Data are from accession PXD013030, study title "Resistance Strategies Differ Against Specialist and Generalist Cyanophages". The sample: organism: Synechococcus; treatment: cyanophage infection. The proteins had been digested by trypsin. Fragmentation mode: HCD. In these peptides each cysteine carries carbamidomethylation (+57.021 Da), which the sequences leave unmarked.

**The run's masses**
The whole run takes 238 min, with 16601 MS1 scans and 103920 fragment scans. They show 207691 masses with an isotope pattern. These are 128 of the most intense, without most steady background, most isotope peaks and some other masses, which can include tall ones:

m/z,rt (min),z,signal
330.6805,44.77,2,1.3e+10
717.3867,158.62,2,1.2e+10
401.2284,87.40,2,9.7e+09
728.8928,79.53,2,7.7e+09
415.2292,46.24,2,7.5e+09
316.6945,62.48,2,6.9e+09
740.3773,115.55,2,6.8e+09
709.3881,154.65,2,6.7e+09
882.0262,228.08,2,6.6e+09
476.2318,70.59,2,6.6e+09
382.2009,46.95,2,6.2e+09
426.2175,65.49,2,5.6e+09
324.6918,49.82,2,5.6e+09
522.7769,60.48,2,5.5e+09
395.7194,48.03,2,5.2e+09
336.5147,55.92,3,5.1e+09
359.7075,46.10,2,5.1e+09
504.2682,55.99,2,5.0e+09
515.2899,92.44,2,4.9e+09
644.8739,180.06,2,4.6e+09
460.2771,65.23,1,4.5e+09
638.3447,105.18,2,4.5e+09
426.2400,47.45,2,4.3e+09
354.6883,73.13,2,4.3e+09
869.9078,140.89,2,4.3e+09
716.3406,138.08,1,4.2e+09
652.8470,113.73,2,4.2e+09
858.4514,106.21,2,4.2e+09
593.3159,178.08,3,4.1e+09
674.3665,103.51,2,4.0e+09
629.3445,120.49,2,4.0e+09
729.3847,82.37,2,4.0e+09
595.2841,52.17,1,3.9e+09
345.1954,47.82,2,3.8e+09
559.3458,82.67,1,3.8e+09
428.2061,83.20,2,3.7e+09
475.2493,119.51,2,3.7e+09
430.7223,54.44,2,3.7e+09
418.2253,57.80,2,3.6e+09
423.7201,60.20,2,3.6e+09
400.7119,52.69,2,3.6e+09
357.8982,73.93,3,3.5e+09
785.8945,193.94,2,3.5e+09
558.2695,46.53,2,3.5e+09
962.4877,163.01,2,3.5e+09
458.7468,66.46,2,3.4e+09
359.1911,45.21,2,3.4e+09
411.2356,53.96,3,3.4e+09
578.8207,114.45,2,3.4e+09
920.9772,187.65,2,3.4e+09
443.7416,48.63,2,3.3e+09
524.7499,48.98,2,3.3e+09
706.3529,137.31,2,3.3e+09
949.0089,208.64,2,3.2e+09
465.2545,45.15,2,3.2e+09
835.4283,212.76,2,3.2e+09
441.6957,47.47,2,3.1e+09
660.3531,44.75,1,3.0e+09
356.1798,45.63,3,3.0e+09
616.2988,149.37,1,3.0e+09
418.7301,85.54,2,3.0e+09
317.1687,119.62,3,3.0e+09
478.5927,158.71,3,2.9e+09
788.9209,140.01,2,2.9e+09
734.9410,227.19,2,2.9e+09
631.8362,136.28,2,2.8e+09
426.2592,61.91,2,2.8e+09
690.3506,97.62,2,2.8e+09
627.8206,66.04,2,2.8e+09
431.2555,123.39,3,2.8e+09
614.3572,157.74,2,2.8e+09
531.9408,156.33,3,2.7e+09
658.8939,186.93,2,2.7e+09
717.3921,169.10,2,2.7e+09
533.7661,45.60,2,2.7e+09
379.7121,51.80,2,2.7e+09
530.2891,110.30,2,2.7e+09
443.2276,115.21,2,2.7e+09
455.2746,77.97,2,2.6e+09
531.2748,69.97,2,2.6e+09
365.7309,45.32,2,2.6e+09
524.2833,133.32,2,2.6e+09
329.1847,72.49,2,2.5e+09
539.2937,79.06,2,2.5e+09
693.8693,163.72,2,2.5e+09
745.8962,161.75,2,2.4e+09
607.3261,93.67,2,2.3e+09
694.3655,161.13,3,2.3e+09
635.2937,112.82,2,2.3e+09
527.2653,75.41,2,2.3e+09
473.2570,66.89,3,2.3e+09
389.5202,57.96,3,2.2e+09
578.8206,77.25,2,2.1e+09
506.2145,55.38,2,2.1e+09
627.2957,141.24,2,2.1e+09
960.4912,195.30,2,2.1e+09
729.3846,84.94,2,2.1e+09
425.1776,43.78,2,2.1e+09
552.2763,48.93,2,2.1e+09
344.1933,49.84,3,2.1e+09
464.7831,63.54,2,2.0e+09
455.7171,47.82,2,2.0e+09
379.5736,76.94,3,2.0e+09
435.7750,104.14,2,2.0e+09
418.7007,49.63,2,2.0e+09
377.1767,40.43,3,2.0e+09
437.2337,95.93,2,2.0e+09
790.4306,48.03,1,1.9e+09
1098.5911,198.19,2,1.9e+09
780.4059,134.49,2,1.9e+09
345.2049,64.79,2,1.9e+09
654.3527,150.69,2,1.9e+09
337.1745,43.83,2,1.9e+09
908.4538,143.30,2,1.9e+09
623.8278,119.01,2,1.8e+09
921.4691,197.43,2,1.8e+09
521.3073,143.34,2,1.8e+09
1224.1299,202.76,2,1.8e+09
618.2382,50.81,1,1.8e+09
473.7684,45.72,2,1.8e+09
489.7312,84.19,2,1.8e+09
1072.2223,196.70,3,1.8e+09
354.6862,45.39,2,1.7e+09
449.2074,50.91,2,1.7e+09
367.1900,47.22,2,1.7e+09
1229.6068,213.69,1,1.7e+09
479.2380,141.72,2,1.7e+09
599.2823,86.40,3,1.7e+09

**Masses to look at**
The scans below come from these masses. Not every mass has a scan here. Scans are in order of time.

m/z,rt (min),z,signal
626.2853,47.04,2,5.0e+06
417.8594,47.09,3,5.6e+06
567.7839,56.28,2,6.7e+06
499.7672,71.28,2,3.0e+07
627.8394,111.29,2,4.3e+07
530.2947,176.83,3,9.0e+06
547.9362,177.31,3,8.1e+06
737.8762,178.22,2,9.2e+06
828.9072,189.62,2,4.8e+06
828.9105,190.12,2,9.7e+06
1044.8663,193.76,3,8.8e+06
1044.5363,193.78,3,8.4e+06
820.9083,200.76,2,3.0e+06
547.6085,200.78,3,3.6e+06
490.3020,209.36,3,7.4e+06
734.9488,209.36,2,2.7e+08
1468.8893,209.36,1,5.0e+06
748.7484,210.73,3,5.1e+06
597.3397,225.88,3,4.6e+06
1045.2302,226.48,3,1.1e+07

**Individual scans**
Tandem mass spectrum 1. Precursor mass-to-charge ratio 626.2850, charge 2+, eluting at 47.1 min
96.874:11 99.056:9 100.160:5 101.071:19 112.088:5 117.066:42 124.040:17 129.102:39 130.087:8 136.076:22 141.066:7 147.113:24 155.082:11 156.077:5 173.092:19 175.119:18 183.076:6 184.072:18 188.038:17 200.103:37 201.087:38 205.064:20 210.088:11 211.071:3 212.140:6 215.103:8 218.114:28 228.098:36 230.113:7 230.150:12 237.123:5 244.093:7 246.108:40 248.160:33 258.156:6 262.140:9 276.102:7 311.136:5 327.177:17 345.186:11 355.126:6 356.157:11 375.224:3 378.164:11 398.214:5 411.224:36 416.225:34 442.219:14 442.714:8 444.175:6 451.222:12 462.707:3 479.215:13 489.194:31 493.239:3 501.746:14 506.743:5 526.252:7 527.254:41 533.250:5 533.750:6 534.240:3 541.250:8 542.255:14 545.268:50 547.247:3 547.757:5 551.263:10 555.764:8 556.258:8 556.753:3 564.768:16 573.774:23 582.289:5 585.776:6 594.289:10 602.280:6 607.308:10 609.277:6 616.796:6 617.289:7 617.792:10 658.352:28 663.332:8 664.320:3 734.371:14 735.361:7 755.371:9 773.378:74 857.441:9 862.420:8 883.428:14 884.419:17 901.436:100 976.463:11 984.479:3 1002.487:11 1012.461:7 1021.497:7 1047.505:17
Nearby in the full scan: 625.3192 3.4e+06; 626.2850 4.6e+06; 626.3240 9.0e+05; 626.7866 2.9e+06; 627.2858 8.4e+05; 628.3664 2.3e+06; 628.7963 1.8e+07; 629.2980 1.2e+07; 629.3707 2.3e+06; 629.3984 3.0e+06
Likeliest peptide: GM[Oxidation]ANQANSSIDK (highly likely, 90%)
Identified fragments: 147.113 = y1+, 262.140 = y2+, 375.224 = y3+, 663.332 = y6+, 734.371 = y7+, 862.420 = y8+, 976.463 = y9+, 1047.505 = y10+, 205.064 = b2+, 276.102 = b3+, 129.102 = y1-H2O+, 130.087 = y1-NH3+, 141.066 = b2-CH4SO+, 594.289 = prec-CH4SO++, 101.071 = imm. Q

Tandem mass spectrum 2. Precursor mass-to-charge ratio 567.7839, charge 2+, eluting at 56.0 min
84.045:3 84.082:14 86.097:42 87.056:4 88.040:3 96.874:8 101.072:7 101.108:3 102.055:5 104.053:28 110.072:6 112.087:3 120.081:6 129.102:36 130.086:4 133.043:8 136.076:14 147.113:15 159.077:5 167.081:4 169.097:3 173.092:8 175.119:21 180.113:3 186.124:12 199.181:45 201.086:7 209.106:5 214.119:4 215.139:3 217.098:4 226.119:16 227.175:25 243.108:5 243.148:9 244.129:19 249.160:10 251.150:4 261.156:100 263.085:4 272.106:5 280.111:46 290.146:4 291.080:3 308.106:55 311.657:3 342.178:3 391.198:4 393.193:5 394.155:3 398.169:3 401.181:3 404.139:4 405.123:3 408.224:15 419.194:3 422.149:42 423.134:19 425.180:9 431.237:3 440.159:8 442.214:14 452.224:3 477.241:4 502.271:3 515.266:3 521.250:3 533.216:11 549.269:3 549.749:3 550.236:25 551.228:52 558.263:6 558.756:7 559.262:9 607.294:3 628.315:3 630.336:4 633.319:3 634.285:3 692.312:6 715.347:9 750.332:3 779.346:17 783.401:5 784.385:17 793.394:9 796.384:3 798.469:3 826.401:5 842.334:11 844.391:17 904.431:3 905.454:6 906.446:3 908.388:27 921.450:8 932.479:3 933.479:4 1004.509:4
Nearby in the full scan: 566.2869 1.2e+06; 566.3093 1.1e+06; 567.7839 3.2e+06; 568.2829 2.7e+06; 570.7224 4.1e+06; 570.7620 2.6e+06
Likeliest peptide: LLESGNQAM[Oxidation]R (almost certain, 99%)
Identified fragments: 175.119 = y1+, 393.193 = y3+, 521.250 = y4+, 692.312 = y6+, 779.346 = y7+, 908.388 = y8+, 227.175 = b2+, 628.315 = y6-CH4SO+, 715.347 = y7-CH4SO+, 844.391 = y8-CH4SO+, 796.384 = b8-NH3+, 199.181 = a2+, 84.045 = imm. E-H2O, 86.097 = imm. L/I, 87.056 = imm. N, 101.072 = imm. Q, 102.055 = imm. E, 104.053 = imm. M, 112.087 = imm. R-NH3

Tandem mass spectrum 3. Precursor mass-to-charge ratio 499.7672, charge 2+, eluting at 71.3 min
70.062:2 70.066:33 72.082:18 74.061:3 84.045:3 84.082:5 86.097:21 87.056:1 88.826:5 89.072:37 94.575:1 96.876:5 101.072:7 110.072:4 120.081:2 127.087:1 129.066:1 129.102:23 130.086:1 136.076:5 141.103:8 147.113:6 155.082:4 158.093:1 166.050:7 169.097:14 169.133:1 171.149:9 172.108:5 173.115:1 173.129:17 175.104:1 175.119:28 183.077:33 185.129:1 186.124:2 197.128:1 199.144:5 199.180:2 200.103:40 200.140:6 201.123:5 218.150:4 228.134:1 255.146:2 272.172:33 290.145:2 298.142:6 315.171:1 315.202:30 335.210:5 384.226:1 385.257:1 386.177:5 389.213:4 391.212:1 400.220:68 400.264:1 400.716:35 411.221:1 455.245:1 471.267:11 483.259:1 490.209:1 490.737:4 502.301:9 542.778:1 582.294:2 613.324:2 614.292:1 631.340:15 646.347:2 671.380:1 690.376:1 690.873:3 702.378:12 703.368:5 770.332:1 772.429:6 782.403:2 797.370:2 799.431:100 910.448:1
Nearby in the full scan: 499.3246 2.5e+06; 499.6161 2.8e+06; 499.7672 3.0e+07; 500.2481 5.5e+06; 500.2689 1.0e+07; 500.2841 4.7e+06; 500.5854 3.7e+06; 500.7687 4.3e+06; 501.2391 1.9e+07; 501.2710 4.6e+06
Likeliest peptide: AQPAEIVDR (almost certain, 99%)
Identified fragments: 175.119 = y1+, 290.145 = y2+, 389.213 = y3+, 502.301 = y4+, 631.340 = y5+, 702.378 = y6+, 799.431 = y7+, 400.220 = y7++, 200.103 = b2+, 158.093 = y1-NH3+, 782.403 = y7-NH3+, 391.212 = y7-H2O++, 455.245 = y8-H2O++, 183.077 = b2-NH3+, 172.108 = a2+, 141.103 = internal PA-CO, 169.097 = internal PA, 298.142 = internal PAE, 411.221 = internal PAEI, 70.066 = imm. P, 72.082 = imm. V, 84.045 = imm. E-H2O, 86.097 = imm. L/I, 101.072 = imm. Q

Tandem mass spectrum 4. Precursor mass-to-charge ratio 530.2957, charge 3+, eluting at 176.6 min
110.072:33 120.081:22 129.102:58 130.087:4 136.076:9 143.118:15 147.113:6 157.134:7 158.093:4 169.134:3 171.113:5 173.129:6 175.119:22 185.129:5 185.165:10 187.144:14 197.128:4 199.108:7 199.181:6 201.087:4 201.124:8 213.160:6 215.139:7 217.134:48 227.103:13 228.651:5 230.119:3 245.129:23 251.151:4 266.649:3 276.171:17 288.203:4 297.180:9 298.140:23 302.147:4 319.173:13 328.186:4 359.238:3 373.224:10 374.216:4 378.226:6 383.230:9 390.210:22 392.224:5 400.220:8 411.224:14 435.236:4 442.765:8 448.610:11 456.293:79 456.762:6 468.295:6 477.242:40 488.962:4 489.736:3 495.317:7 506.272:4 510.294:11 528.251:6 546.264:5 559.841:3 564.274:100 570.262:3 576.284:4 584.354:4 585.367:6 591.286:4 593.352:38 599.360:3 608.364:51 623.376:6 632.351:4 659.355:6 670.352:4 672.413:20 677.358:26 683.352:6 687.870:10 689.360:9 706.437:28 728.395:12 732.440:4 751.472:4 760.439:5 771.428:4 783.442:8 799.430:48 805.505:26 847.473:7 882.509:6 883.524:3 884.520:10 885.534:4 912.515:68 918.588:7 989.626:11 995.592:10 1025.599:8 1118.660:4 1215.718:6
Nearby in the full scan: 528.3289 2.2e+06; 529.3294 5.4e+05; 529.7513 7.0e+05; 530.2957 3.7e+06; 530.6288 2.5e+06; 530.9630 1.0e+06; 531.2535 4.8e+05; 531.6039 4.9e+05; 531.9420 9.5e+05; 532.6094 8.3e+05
Likeliest peptide: TLDRIEALLSSASGR (almost certain, 99%)
Identified fragments: 175.119 = y1+, 319.173 = y3+, 390.210 = y4+, 477.242 = y5+, 564.274 = y6+, 677.358 = y7+, 687.870 = y13++, 215.139 = b2+, 728.395 = b6+, 799.430 = b7+, 400.220 = b7++, 912.515 = b8+, 456.762 = b8++, 1025.599 = b9+, 158.093 = y1-NH3+, 302.147 = y3-NH3+, 230.119 = y5-H2O++, 546.264 = y6-H2O+, 197.128 = b2-H2O+, 187.144 = a2+, 884.520 = a8+

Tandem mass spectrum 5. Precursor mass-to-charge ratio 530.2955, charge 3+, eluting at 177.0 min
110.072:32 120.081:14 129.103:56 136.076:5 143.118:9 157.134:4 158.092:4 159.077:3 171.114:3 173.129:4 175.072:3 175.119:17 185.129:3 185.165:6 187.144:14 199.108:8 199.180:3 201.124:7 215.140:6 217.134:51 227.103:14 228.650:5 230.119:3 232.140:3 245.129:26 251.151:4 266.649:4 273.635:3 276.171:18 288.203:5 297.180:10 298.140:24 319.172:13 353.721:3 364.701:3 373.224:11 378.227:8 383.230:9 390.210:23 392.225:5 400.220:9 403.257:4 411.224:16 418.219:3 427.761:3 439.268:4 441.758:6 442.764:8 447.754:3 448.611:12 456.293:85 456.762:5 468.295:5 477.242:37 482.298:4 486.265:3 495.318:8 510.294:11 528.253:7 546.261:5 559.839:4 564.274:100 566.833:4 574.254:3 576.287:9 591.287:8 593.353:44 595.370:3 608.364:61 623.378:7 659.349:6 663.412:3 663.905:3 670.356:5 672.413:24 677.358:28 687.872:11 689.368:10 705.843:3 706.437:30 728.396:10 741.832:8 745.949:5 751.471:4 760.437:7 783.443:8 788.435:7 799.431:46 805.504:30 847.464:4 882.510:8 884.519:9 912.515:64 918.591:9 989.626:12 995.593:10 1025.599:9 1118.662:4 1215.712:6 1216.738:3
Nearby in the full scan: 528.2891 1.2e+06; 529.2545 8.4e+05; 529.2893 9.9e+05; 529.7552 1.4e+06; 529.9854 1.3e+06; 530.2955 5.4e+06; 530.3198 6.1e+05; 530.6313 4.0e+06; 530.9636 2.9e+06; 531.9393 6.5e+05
Same precursor as scan 4 and at about the same time. The peaks in common include that scan's b9+, y1+, y3+, y4+, y5+, y6+, y7+ and y13++.
Likeliest peptide: TLDRIEALLSSASGR (almost certain, 99%)
Identified fragments: 175.119 = y1+, 232.140 = y2+, 319.172 = y3+, 390.210 = y4+, 477.242 = y5+, 564.274 = y6+, 677.358 = y7+, 687.872 = y13++, 215.140 = b2+, 486.265 = b4+, 728.396 = b6+, 364.701 = b6++, 799.431 = b7+, 400.220 = b7++, 912.515 = b8+, 456.762 = b8++, 1025.599 = b9+, 158.092 = y1-NH3+, 230.119 = y5-H2O++, 546.261 = y6-H2O+, 273.635 = y6-H2O++, 659.349 = y7-H2O+, 447.754 = b8-H2O++, 187.144 = a2+, 884.519 = a8+

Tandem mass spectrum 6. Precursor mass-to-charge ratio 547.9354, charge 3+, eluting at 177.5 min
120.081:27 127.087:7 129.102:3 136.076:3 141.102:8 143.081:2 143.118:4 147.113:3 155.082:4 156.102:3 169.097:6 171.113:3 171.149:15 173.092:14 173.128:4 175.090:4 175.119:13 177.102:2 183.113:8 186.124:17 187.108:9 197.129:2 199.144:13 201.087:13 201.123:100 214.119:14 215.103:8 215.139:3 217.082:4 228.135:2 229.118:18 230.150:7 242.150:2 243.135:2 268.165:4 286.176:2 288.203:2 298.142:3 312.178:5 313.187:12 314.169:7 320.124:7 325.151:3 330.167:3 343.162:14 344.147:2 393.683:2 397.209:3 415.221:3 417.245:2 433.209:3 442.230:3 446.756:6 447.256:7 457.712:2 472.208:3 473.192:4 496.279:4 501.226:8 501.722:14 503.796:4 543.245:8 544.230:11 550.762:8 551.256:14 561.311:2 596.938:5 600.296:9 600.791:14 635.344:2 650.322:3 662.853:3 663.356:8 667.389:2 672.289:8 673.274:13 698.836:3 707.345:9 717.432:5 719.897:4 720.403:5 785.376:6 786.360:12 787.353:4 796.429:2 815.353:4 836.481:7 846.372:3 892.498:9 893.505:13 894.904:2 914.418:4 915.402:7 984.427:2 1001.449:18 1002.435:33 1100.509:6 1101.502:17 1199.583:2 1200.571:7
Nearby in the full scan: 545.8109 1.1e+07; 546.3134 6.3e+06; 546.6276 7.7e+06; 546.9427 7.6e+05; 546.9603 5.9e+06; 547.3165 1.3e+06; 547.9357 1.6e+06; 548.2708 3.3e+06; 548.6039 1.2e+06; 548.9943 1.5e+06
Likeliest peptide: DLN[Deamidated]VVVSELEACHR (less likely, 25%); alternatively other (more likely than not, 75%)
Identified fragments: 175.119 = y1+, 312.178 = y2+, 472.208 = y3+, 543.245 = y4+, 672.289 = y5+, 785.376 = y6+, 914.418 = y7+, 457.712 = y7++, 1001.449 = y8+, 501.226 = y8++, 1100.509 = y9+, 550.762 = y9++, 1199.583 = y10+, 600.296 = y10++, 707.345 = y12++, 229.118 = b2+, 344.147 = b3+, 984.427 = y8-NH3+, 698.836 = y12-NH3++, 201.123 = a2+, 268.165 = internal VVS-H2O, 286.176 = internal VVS, 314.169 = internal N[Deamidated]VV, 330.167 = internal SEL, 415.221 = internal VVSE

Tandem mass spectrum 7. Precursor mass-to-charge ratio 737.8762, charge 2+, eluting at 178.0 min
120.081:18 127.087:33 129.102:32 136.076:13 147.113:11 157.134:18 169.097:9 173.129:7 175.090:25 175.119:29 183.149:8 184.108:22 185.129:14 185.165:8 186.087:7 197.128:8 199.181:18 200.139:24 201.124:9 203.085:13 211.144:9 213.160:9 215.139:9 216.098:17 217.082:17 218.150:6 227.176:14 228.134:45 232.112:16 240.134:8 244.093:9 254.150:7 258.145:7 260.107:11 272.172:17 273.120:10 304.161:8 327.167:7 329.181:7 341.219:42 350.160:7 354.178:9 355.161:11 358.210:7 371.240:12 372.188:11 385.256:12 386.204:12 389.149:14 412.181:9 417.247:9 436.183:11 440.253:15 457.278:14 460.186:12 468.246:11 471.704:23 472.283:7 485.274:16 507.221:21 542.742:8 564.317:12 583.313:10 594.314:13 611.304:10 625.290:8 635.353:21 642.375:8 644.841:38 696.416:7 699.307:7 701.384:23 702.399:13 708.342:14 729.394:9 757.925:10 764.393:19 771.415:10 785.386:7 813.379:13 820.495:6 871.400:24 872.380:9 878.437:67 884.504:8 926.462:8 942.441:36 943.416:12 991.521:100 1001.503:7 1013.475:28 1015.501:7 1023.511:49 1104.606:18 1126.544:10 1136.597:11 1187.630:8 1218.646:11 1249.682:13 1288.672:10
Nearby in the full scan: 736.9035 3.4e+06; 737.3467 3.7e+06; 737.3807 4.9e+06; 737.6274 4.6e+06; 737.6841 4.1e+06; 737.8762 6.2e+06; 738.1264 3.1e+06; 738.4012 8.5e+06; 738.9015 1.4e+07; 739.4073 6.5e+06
Likeliest peptide: SEASSQLEAWLPR via the M+1 peak (more likely than not, 70%); alternatively other (less likely, 30%)
Identified fragments: 175.119 = y1+, 272.172 = y2+, 385.256 = y3+, 642.375 = y5+, 771.415 = y6+, 884.504 = y7+, 217.082 = b2+

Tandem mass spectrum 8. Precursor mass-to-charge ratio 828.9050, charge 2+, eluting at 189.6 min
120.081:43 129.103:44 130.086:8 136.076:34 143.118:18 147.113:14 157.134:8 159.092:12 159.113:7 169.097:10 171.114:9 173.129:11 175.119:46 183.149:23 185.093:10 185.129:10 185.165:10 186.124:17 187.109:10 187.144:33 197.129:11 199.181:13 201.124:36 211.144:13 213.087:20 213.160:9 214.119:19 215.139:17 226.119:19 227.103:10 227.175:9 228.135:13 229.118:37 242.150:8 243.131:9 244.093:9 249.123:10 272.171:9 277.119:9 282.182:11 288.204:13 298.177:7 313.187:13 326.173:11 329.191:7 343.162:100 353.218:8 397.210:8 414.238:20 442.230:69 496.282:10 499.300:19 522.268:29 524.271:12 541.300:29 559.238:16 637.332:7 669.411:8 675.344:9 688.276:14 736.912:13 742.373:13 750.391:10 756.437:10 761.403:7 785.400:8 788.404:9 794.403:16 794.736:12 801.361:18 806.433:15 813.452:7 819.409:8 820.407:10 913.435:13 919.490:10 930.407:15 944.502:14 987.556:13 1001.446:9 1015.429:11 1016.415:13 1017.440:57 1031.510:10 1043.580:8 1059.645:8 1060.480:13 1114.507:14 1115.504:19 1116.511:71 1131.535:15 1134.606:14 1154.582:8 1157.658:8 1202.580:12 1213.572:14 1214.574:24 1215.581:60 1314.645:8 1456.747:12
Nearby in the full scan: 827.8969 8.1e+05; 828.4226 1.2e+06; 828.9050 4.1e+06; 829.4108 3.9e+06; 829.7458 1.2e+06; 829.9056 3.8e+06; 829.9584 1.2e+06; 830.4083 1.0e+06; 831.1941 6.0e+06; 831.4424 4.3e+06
Likeliest peptide: DLNVVVSELEACH[Oxidation]R (more likely than not, 75%); alternatively other (less likely, 25%)
Identified fragments: 175.119 = y1+, 559.238 = y4+, 688.276 = y5+, 801.361 = y6+, 930.407 = y7+, 1017.440 = y8+, 1116.511 = y9+, 1215.581 = y10+, 1314.645 = y11+, 229.118 = b2+, 343.162 = b3+, 442.230 = b4+, 541.300 = b5+, 524.271 = b5-NH3+, 201.124 = a2+, 414.238 = a4+, 313.187 = internal NVV

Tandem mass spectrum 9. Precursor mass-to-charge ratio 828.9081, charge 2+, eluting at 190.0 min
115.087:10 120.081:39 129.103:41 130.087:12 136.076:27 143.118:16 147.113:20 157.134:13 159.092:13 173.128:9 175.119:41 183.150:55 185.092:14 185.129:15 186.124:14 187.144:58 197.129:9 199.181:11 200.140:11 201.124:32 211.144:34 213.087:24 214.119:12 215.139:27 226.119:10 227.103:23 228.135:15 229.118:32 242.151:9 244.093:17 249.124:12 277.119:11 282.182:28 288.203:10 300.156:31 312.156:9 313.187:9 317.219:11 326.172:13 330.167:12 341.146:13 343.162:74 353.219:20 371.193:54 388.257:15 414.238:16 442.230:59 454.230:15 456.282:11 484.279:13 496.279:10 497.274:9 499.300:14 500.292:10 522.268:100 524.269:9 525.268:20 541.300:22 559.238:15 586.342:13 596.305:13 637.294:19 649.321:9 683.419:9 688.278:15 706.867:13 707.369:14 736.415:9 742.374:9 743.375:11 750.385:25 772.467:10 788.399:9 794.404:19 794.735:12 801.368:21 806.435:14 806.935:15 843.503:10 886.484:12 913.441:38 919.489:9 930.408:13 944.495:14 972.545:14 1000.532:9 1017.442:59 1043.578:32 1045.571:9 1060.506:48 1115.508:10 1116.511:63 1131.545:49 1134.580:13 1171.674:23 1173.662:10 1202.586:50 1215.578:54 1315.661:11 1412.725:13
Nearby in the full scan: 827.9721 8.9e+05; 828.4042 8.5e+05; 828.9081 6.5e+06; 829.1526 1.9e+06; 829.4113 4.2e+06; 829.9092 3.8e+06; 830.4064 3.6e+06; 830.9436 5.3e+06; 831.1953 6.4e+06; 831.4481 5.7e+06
Likeliest peptide: GGEPIAAFYLDPYSR via the M+1 peak (highly likely, 90%)
Identified fragments: 175.119 = y1+, 522.268 = y4+, 637.294 = y5+, 750.385 = y6+, 913.441 = y7+, 1060.506 = y8+, 1131.545 = y9+, 1202.586 = y10+, 1315.661 = y11+, 1412.725 = y12+, 706.867 = y12++, 244.093 = b3+, 341.146 = b4+, 454.230 = b5+, 525.268 = b6+, 596.305 = b7+, 743.375 = b8+, 497.274 = a6+, 282.182 = internal PIA, 326.172 = internal LDP, 353.219 = internal PIAA, 500.292 = internal PIAAF, 120.081 = imm. F, 136.076 = imm. Y, 707.369 = y12++ M+1

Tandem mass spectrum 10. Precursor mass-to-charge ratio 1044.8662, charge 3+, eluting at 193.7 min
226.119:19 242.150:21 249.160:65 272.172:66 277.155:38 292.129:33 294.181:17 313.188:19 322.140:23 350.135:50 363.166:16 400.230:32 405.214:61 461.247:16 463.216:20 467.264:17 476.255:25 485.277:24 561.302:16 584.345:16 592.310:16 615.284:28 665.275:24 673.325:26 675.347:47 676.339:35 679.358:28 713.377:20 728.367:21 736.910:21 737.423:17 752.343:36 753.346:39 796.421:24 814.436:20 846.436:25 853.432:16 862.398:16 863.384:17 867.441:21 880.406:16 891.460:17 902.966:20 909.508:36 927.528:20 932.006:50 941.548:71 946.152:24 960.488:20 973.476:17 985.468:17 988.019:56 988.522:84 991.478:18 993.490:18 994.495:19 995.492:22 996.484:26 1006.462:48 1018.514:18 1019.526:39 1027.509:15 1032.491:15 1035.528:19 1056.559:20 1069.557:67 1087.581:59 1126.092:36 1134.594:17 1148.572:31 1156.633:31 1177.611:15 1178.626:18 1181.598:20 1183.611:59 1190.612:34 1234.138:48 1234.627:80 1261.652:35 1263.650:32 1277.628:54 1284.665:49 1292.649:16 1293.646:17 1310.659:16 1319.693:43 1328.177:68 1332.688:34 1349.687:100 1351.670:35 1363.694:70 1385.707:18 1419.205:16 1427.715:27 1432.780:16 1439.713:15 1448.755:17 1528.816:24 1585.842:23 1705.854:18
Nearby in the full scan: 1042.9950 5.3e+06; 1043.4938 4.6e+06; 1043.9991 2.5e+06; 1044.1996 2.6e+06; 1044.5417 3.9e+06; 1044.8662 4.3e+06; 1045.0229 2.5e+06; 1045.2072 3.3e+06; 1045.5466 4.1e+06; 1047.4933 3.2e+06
Likeliest peptide: IYQASTSELYGLVQEVPQKESTPFYPR via the M+2 peak (almost certain, 99%)
Identified fragments: 272.172 = y2+, 679.358 = y5+, 867.441 = y7+, 996.484 = y8+, 1349.687 = y11+, 675.347 = y11++, 1448.755 = y12+, 1705.854 = y14+, 853.432 = y14++, 902.966 = y15++, 988.019 = y17++, 1069.557 = y18++, 1126.092 = y19++, 1190.612 = y20++, 1234.138 = y21++, 1284.665 = y22++, 1328.177 = y23++, 1363.694 = y24++, 1427.715 = y25++, 277.155 = b2+, 405.214 = b3+, 476.255 = b4+, 880.406 = b8+, 993.490 = b9+, 1234.627 = y10-H2O+, 1419.205 = y25-NH3++, 862.398 = b8-H2O+, 863.384 = b8-NH3+, 249.160 = a2+, 363.166 = internal YQA, 463.216 = internal ELYG, 988.522 = y17++ M+1, 994.495 = b9+ M+1, 995.492 = b9+ M+2

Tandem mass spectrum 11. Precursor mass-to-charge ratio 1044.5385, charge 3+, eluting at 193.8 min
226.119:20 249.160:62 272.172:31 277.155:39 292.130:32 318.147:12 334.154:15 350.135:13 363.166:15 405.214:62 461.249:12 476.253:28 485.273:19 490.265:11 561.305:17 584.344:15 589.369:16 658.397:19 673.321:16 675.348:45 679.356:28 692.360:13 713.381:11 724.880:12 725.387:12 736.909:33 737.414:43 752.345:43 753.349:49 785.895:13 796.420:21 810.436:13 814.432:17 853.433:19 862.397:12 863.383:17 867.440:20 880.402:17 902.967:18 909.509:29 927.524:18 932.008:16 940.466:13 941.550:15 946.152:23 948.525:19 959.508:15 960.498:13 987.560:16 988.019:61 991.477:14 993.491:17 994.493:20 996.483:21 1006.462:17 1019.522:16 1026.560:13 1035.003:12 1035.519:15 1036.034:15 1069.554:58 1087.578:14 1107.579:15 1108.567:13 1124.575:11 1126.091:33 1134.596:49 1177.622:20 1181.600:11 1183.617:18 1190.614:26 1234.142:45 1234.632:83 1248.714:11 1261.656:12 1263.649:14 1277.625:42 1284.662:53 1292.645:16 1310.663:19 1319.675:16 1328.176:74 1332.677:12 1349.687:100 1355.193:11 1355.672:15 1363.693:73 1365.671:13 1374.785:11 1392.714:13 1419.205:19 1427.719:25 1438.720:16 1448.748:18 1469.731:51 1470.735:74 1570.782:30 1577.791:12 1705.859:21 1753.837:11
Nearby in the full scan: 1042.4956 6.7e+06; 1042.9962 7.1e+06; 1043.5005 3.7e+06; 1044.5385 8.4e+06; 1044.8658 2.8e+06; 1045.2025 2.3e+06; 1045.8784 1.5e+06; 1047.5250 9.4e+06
Likeliest peptide: IYQASTSELYGLVQEVPQKESTPFYPR via the M+1 peak (highly likely, 90%)
Identified fragments: 272.172 = y2+, 679.356 = y5+, 867.440 = y7+, 996.483 = y8+, 1124.575 = y9+, 1349.687 = y11+, 675.348 = y11++, 1448.748 = y12+, 724.880 = y12++, 1577.791 = y13+, 1705.859 = y14+, 853.433 = y14++, 902.967 = y15++, 959.508 = y16++, 988.019 = y17++, 1069.554 = y18++, 1126.091 = y19++, 1190.614 = y20++, 1234.142 = y21++, 1284.662 = y22++, 1328.176 = y23++, 1363.693 = y24++, 1427.719 = y25++, 277.155 = b2+, 405.214 = b3+, 476.253 = b4+, 880.402 = b8+, 993.491 = b9+, 1234.632 = y10-H2O+, 1181.600 = y20-H2O++, 1419.205 = y25-NH3++, 862.397 = b8-H2O+, 863.383 = b8-NH3+, 1469.731 = b26-H2O++, 249.160 = a2+, 226.119 = internal PQ, 292.130 = internal YQ, 363.166 = internal YQA, 725.387 = y12++ M+1, 994.493 = b9+ M+1

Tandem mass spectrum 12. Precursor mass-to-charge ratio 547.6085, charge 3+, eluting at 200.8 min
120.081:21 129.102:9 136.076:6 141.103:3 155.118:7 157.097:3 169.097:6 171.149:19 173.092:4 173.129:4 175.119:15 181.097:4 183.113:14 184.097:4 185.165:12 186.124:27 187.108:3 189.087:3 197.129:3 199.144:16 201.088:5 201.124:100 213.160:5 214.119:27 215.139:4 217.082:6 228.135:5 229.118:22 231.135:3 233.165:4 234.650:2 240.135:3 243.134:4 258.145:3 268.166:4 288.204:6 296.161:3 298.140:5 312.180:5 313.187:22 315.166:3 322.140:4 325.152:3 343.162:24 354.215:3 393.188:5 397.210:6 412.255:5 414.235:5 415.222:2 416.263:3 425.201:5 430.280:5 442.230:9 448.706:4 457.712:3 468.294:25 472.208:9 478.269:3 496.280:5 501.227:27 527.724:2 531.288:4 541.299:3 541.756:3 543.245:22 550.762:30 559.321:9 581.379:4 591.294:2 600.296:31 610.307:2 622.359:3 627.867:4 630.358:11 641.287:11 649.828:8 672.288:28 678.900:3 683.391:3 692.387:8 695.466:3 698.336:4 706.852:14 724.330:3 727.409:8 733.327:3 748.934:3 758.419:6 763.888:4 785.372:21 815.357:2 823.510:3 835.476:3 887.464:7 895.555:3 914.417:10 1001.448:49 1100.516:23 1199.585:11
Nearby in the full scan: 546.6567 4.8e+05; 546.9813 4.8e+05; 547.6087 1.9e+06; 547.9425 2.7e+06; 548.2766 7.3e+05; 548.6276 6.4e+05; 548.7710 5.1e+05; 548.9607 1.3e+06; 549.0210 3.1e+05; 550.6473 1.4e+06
Likeliest peptide: DLNVVVSELEACHR (almost certain, 99%)
Identified fragments: 175.119 = y1+, 312.180 = y2+, 472.208 = y3+, 543.245 = y4+, 672.288 = y5+, 785.372 = y6+, 393.188 = y6++, 914.417 = y7+, 457.712 = y7++, 1001.448 = y8+, 501.227 = y8++, 1100.516 = y9+, 550.762 = y9++, 1199.585 = y10+, 600.296 = y10++, 649.828 = y11++, 706.852 = y12++, 229.118 = b2+, 343.162 = b3+, 442.230 = b4+, 541.299 = b5+, 448.706 = y7-H2O++, 541.756 = y9-H2O++, 591.294 = y10-H2O++, 698.336 = y12-NH3++, 325.152 = b3-H2O+, 425.201 = b4-NH3+, 622.359 = b6-H2O+, 201.124 = a2+, 315.166 = a3+, 414.235 = a4+, 169.097 = internal VS-H2O, 171.149 = internal VV-CO, 173.092 = internal EA-CO, 186.124 = internal NV-CO, 187.108 = internal VS, 189.087 = internal SE-CO, 199.144 = internal VV, 201.088 = internal EA, 214.119 = internal NV, 215.139 = internal EL-CO, 217.082 = internal SE, 228.135 = internal LN, 243.134 = internal EL, 313.187 = internal NVV, 412.255 = internal NVVV, 415.222 = internal VVSE

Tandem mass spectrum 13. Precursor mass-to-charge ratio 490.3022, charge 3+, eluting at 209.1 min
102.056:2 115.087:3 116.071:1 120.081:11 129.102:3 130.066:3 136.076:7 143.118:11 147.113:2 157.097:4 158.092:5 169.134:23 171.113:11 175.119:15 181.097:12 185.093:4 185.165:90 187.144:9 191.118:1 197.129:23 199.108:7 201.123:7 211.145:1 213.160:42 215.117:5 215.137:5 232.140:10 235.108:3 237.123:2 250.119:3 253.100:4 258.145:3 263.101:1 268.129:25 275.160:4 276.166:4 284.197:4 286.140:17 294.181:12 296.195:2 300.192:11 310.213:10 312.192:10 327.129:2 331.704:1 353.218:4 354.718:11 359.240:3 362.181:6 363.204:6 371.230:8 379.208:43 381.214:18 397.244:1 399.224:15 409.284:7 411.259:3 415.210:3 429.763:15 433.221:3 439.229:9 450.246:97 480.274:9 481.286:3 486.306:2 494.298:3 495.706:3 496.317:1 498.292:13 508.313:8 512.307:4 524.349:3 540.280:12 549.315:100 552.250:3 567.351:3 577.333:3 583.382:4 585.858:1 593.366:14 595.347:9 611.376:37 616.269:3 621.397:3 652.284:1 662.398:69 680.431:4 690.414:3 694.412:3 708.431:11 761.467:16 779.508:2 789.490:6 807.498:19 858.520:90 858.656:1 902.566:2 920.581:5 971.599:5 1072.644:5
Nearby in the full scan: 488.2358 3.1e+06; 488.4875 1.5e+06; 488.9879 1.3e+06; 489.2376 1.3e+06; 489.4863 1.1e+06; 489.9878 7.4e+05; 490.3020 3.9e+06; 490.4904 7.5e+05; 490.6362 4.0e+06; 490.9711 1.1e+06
Likeliest peptide: VISPTLPVIVAFGR (almost certain, 99%)
Identified fragments: 175.119 = y1+, 232.140 = y2+, 379.208 = y3+, 450.246 = y4+, 549.315 = y5+, 275.160 = y5++, 662.398 = y6+, 331.704 = y6++, 761.467 = y7+, 858.520 = y8+, 429.763 = y8++, 971.599 = y9+, 486.306 = y9++, 1072.644 = y10+, 213.160 = b2+, 300.192 = b3+, 397.244 = b4+, 498.292 = b5+, 611.376 = b6+, 708.431 = b7+, 807.498 = b8+, 920.581 = b9+, 158.092 = y1-NH3+, 215.117 = y2-NH3+, 362.181 = y3-NH3+, 433.221 = y4-NH3+, 593.366 = b6-H2O+, 690.414 = b7-H2O+, 789.490 = b8-H2O+, 902.566 = b9-H2O+, 185.165 = a2+, 583.382 = a6+, 680.431 = a7+, 779.508 = a8+, 143.118 = internal VA-CO, 157.097 = internal SP-CO, 169.134 = internal PV-CO, 171.113 = internal VA, 181.097 = internal PT-H2O, 185.093 = internal SP, 187.144 = internal TL-CO, 197.129 = internal PV, 199.108 = internal PT, 201.123 = internal IS, 211.145 = internal LP, 215.137 = internal TL, 268.129 = internal SPT-H2O, 284.197 = internal IVA, 286.140 = internal SPT, 294.181 = internal PTL-H2O, 310.213 = internal LPV, 312.192 = internal PTL, 399.224 = internal ISPT, 411.259 = internal TLPV, 508.313 = internal PTLPV, 621.397 = internal PTLPVI, 120.081 = imm. F

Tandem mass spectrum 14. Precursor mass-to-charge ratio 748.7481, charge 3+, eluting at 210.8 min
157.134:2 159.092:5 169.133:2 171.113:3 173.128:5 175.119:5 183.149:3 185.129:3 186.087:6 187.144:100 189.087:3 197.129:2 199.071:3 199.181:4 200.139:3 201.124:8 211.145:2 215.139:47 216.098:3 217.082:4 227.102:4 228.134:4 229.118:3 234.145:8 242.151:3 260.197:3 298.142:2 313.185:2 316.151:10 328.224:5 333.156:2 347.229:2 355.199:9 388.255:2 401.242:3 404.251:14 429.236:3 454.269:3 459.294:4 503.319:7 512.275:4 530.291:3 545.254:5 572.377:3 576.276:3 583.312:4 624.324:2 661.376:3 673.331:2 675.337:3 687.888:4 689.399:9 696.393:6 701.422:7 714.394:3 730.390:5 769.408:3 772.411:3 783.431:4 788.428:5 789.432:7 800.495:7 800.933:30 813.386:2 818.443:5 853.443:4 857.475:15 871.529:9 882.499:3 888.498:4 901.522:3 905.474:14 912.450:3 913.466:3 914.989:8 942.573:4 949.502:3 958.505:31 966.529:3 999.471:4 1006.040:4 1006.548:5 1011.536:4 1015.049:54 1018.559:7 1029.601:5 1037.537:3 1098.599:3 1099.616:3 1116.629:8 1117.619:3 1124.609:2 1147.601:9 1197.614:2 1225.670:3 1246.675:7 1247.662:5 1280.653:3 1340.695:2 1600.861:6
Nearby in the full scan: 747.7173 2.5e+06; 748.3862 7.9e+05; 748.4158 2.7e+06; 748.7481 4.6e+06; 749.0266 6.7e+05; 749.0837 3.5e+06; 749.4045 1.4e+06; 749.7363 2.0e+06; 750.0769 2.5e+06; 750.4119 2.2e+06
Likeliest peptide: TIISDLPEKVELSEWVGLSK via the M+1 peak (almost certain, 99%)
Identified fragments: 234.145 = y2+, 347.229 = y3+, 404.251 = y4+, 503.319 = y5+, 689.399 = y6+, 818.443 = y7+, 905.474 = y8+, 1018.559 = y9+, 1147.601 = y10+, 1246.675 = y11+, 687.888 = y12++, 1600.861 = y14+, 800.933 = y14++, 857.475 = y15++, 914.989 = y16++, 958.505 = y17++, 1015.049 = y18++, 215.139 = b2+, 328.224 = b3+, 1225.670 = b11+, 949.502 = y17-H2O++, 1006.040 = y18-H2O++, 197.129 = b2-H2O+, 512.275 = b5-H2O+, 769.408 = b14-NH3++, 187.144 = a2+, 171.113 = internal GL, 173.128 = internal IS-CO, 183.149 = internal LP-CO, 189.087 = internal SE-CO, 199.071 = internal SE-H2O, 201.124 = internal IS, 211.145 = internal LP, 217.082 = internal SE, 227.102 = internal PE, 229.118 = internal DL, 298.142 = internal ISD-H2O, 316.151 = internal ISD, 355.199 = internal PEK, 429.236 = internal IISD, 454.269 = internal PEKV, 583.312 = internal PEKVE, 696.393 = internal PEKVEL, 159.092 = imm. W, 1006.548 = y18-H2O++ M+1

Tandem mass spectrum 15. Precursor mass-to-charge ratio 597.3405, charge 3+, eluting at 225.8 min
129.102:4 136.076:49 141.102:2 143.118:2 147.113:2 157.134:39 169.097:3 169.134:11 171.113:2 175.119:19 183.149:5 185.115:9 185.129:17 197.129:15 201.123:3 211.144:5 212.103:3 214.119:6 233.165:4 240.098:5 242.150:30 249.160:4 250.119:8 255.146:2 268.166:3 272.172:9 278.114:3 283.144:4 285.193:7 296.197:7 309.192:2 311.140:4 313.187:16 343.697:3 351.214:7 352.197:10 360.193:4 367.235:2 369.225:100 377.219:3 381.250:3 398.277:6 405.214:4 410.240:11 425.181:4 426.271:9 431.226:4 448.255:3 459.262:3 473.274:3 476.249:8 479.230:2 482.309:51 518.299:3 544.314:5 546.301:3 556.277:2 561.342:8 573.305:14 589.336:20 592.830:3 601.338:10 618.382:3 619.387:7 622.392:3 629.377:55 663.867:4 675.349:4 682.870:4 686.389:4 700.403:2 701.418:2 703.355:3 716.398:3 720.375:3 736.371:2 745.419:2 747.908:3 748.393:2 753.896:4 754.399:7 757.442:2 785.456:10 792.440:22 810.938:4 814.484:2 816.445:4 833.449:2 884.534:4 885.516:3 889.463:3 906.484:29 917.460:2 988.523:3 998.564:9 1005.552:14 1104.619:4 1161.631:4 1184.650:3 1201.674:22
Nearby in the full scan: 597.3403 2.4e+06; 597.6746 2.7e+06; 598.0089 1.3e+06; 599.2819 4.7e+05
Likeliest peptide: ALGALYPVVNYFIPPR (almost certain, 99%)
Identified fragments: 175.119 = y1+, 272.172 = y2+, 369.225 = y3+, 185.115 = y3++, 482.309 = y4+, 629.377 = y5+, 792.440 = y6+, 906.484 = y7+, 1005.552 = y8+, 1104.619 = y9+, 1201.674 = y10+, 601.338 = y10++, 682.870 = y11++, 185.129 = b2+, 242.150 = b3+, 313.187 = b4+, 426.271 = b5+, 589.336 = b6+, 686.389 = b7+, 785.456 = b8+, 998.564 = b10+, 1161.631 = b11+, 255.146 = y2-NH3+, 351.214 = y3-H2O+, 352.197 = y3-NH3+, 889.463 = y7-NH3+, 988.523 = y8-NH3+, 1184.650 = y10-NH3+, 592.830 = y10-NH3++, 157.134 = a2+, 285.193 = a4+, 398.277 = a5+, 561.342 = a6+, 143.118 = internal LG-CO, 169.134 = internal PV-CO, 171.113 = internal LG, 183.149 = internal IP-CO, 197.129 = internal PV, 211.144 = internal IP, 214.119 = internal VN, 250.119 = internal NY-CO, 278.114 = internal NY, 283.144 = internal YF-CO, 296.197 = internal PVV, 311.140 = internal YF, 360.193 = internal YPV, 405.214 = internal GALY, 410.240 = internal PVVN, 425.181 = internal NYF, 459.262 = internal YPVV, 473.274 = internal LYPV, 476.249 = internal VVNY, 573.305 = internal PVVNY, 720.375 = internal PVVNYF, 136.076 = imm. Y

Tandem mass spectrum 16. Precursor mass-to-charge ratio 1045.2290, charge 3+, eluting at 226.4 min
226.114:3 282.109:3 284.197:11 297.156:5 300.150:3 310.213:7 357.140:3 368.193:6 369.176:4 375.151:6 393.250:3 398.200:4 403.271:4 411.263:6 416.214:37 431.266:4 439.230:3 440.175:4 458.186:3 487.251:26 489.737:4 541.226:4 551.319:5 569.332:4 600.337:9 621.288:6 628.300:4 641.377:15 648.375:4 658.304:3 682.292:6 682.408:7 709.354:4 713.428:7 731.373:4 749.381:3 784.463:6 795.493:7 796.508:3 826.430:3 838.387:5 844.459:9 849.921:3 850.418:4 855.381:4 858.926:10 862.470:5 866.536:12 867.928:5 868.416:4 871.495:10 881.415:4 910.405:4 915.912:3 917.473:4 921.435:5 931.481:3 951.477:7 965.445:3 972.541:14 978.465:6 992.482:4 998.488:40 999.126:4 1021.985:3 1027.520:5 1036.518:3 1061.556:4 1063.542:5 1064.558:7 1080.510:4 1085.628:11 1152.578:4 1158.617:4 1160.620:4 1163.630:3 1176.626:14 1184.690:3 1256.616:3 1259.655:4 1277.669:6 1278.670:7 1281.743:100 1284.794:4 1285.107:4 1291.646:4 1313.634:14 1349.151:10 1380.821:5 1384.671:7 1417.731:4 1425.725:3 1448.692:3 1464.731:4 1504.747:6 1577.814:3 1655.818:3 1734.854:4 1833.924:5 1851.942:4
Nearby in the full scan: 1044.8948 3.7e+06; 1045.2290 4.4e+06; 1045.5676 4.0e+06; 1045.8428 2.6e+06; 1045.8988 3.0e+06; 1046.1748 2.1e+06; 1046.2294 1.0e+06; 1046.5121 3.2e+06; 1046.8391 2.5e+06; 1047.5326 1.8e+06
Likeliest peptide: LVAFSGSSISNITGTDTTVPVLTSALLAPDGK via the M+1 peak (almost certain, 99%)
Identified fragments: 416.214 = y4+, 487.251 = y5+, 600.337 = y6+, 713.428 = y7+, 784.463 = y8+, 871.495 = y9+, 972.541 = y10+, 1085.628 = y11+, 1184.690 = y12+, 1281.743 = y13+, 641.377 = y13++, 1380.821 = y14+, 284.197 = b3+, 431.266 = b4+, 749.381 = b8+, 862.470 = b9+, 1063.542 = b11+, 1176.626 = b12+, 1277.669 = b13+, 1851.942 = b19+, 398.200 = y4-H2O+, 682.408 = y14-NH3++, 731.373 = b8-H2O+, 844.459 = b9-H2O+, 931.481 = b10-H2O+, 1158.617 = b12-H2O+, 1259.655 = b13-H2O+, 1417.731 = b15-H2O+, 1734.854 = b18-H2O+, 1833.924 = b19-H2O+, 403.271 = a4+, 310.213 = internal PVL, 375.151 = internal TGTD, 411.263 = internal PVLT, 569.332 = internal PVLTSA, 1278.670 = b13+ M+1

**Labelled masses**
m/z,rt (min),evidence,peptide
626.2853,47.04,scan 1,GM[Oxidation]ANQANSSIDK
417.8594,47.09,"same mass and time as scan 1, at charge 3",GM[Oxidation]ANQANSSIDK
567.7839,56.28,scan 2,LLESGNQAM[Oxidation]R
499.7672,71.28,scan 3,AQPAEIVDR
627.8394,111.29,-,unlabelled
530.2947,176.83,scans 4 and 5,TLDRIEALLSSASGR
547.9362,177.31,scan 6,DLN[Deamidated]VVVSELEACHR (only a guess)
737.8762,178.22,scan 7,SEASSQLEAWLPR via the M+1 peak (uncertain)
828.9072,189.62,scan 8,DLNVVVSELEACH[Oxidation]R (uncertain)
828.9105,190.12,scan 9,GGEPIAAFYLDPYSR via the M+1 peak
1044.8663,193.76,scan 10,IYQASTSELYGLVQEVPQKESTPFYPR via the M+2 peak
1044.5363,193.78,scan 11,IYQASTSELYGLVQEVPQKESTPFYPR via the M+1 peak
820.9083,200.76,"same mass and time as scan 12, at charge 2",DLNVVVSELEACHR
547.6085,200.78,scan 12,DLNVVVSELEACHR
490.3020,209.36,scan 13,VISPTLPVIVAFGR
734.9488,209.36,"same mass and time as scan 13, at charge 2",VISPTLPVIVAFGR
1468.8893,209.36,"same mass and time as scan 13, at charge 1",VISPTLPVIVAFGR
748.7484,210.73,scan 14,TIISDLPEKVELSEWVGLSK via the M+1 peak
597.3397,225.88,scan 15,ALGALYPVVNYFIPPR
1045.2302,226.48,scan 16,LVAFSGSSISNITGTDTTVPVLTSALLAPDGK via the M+1 peak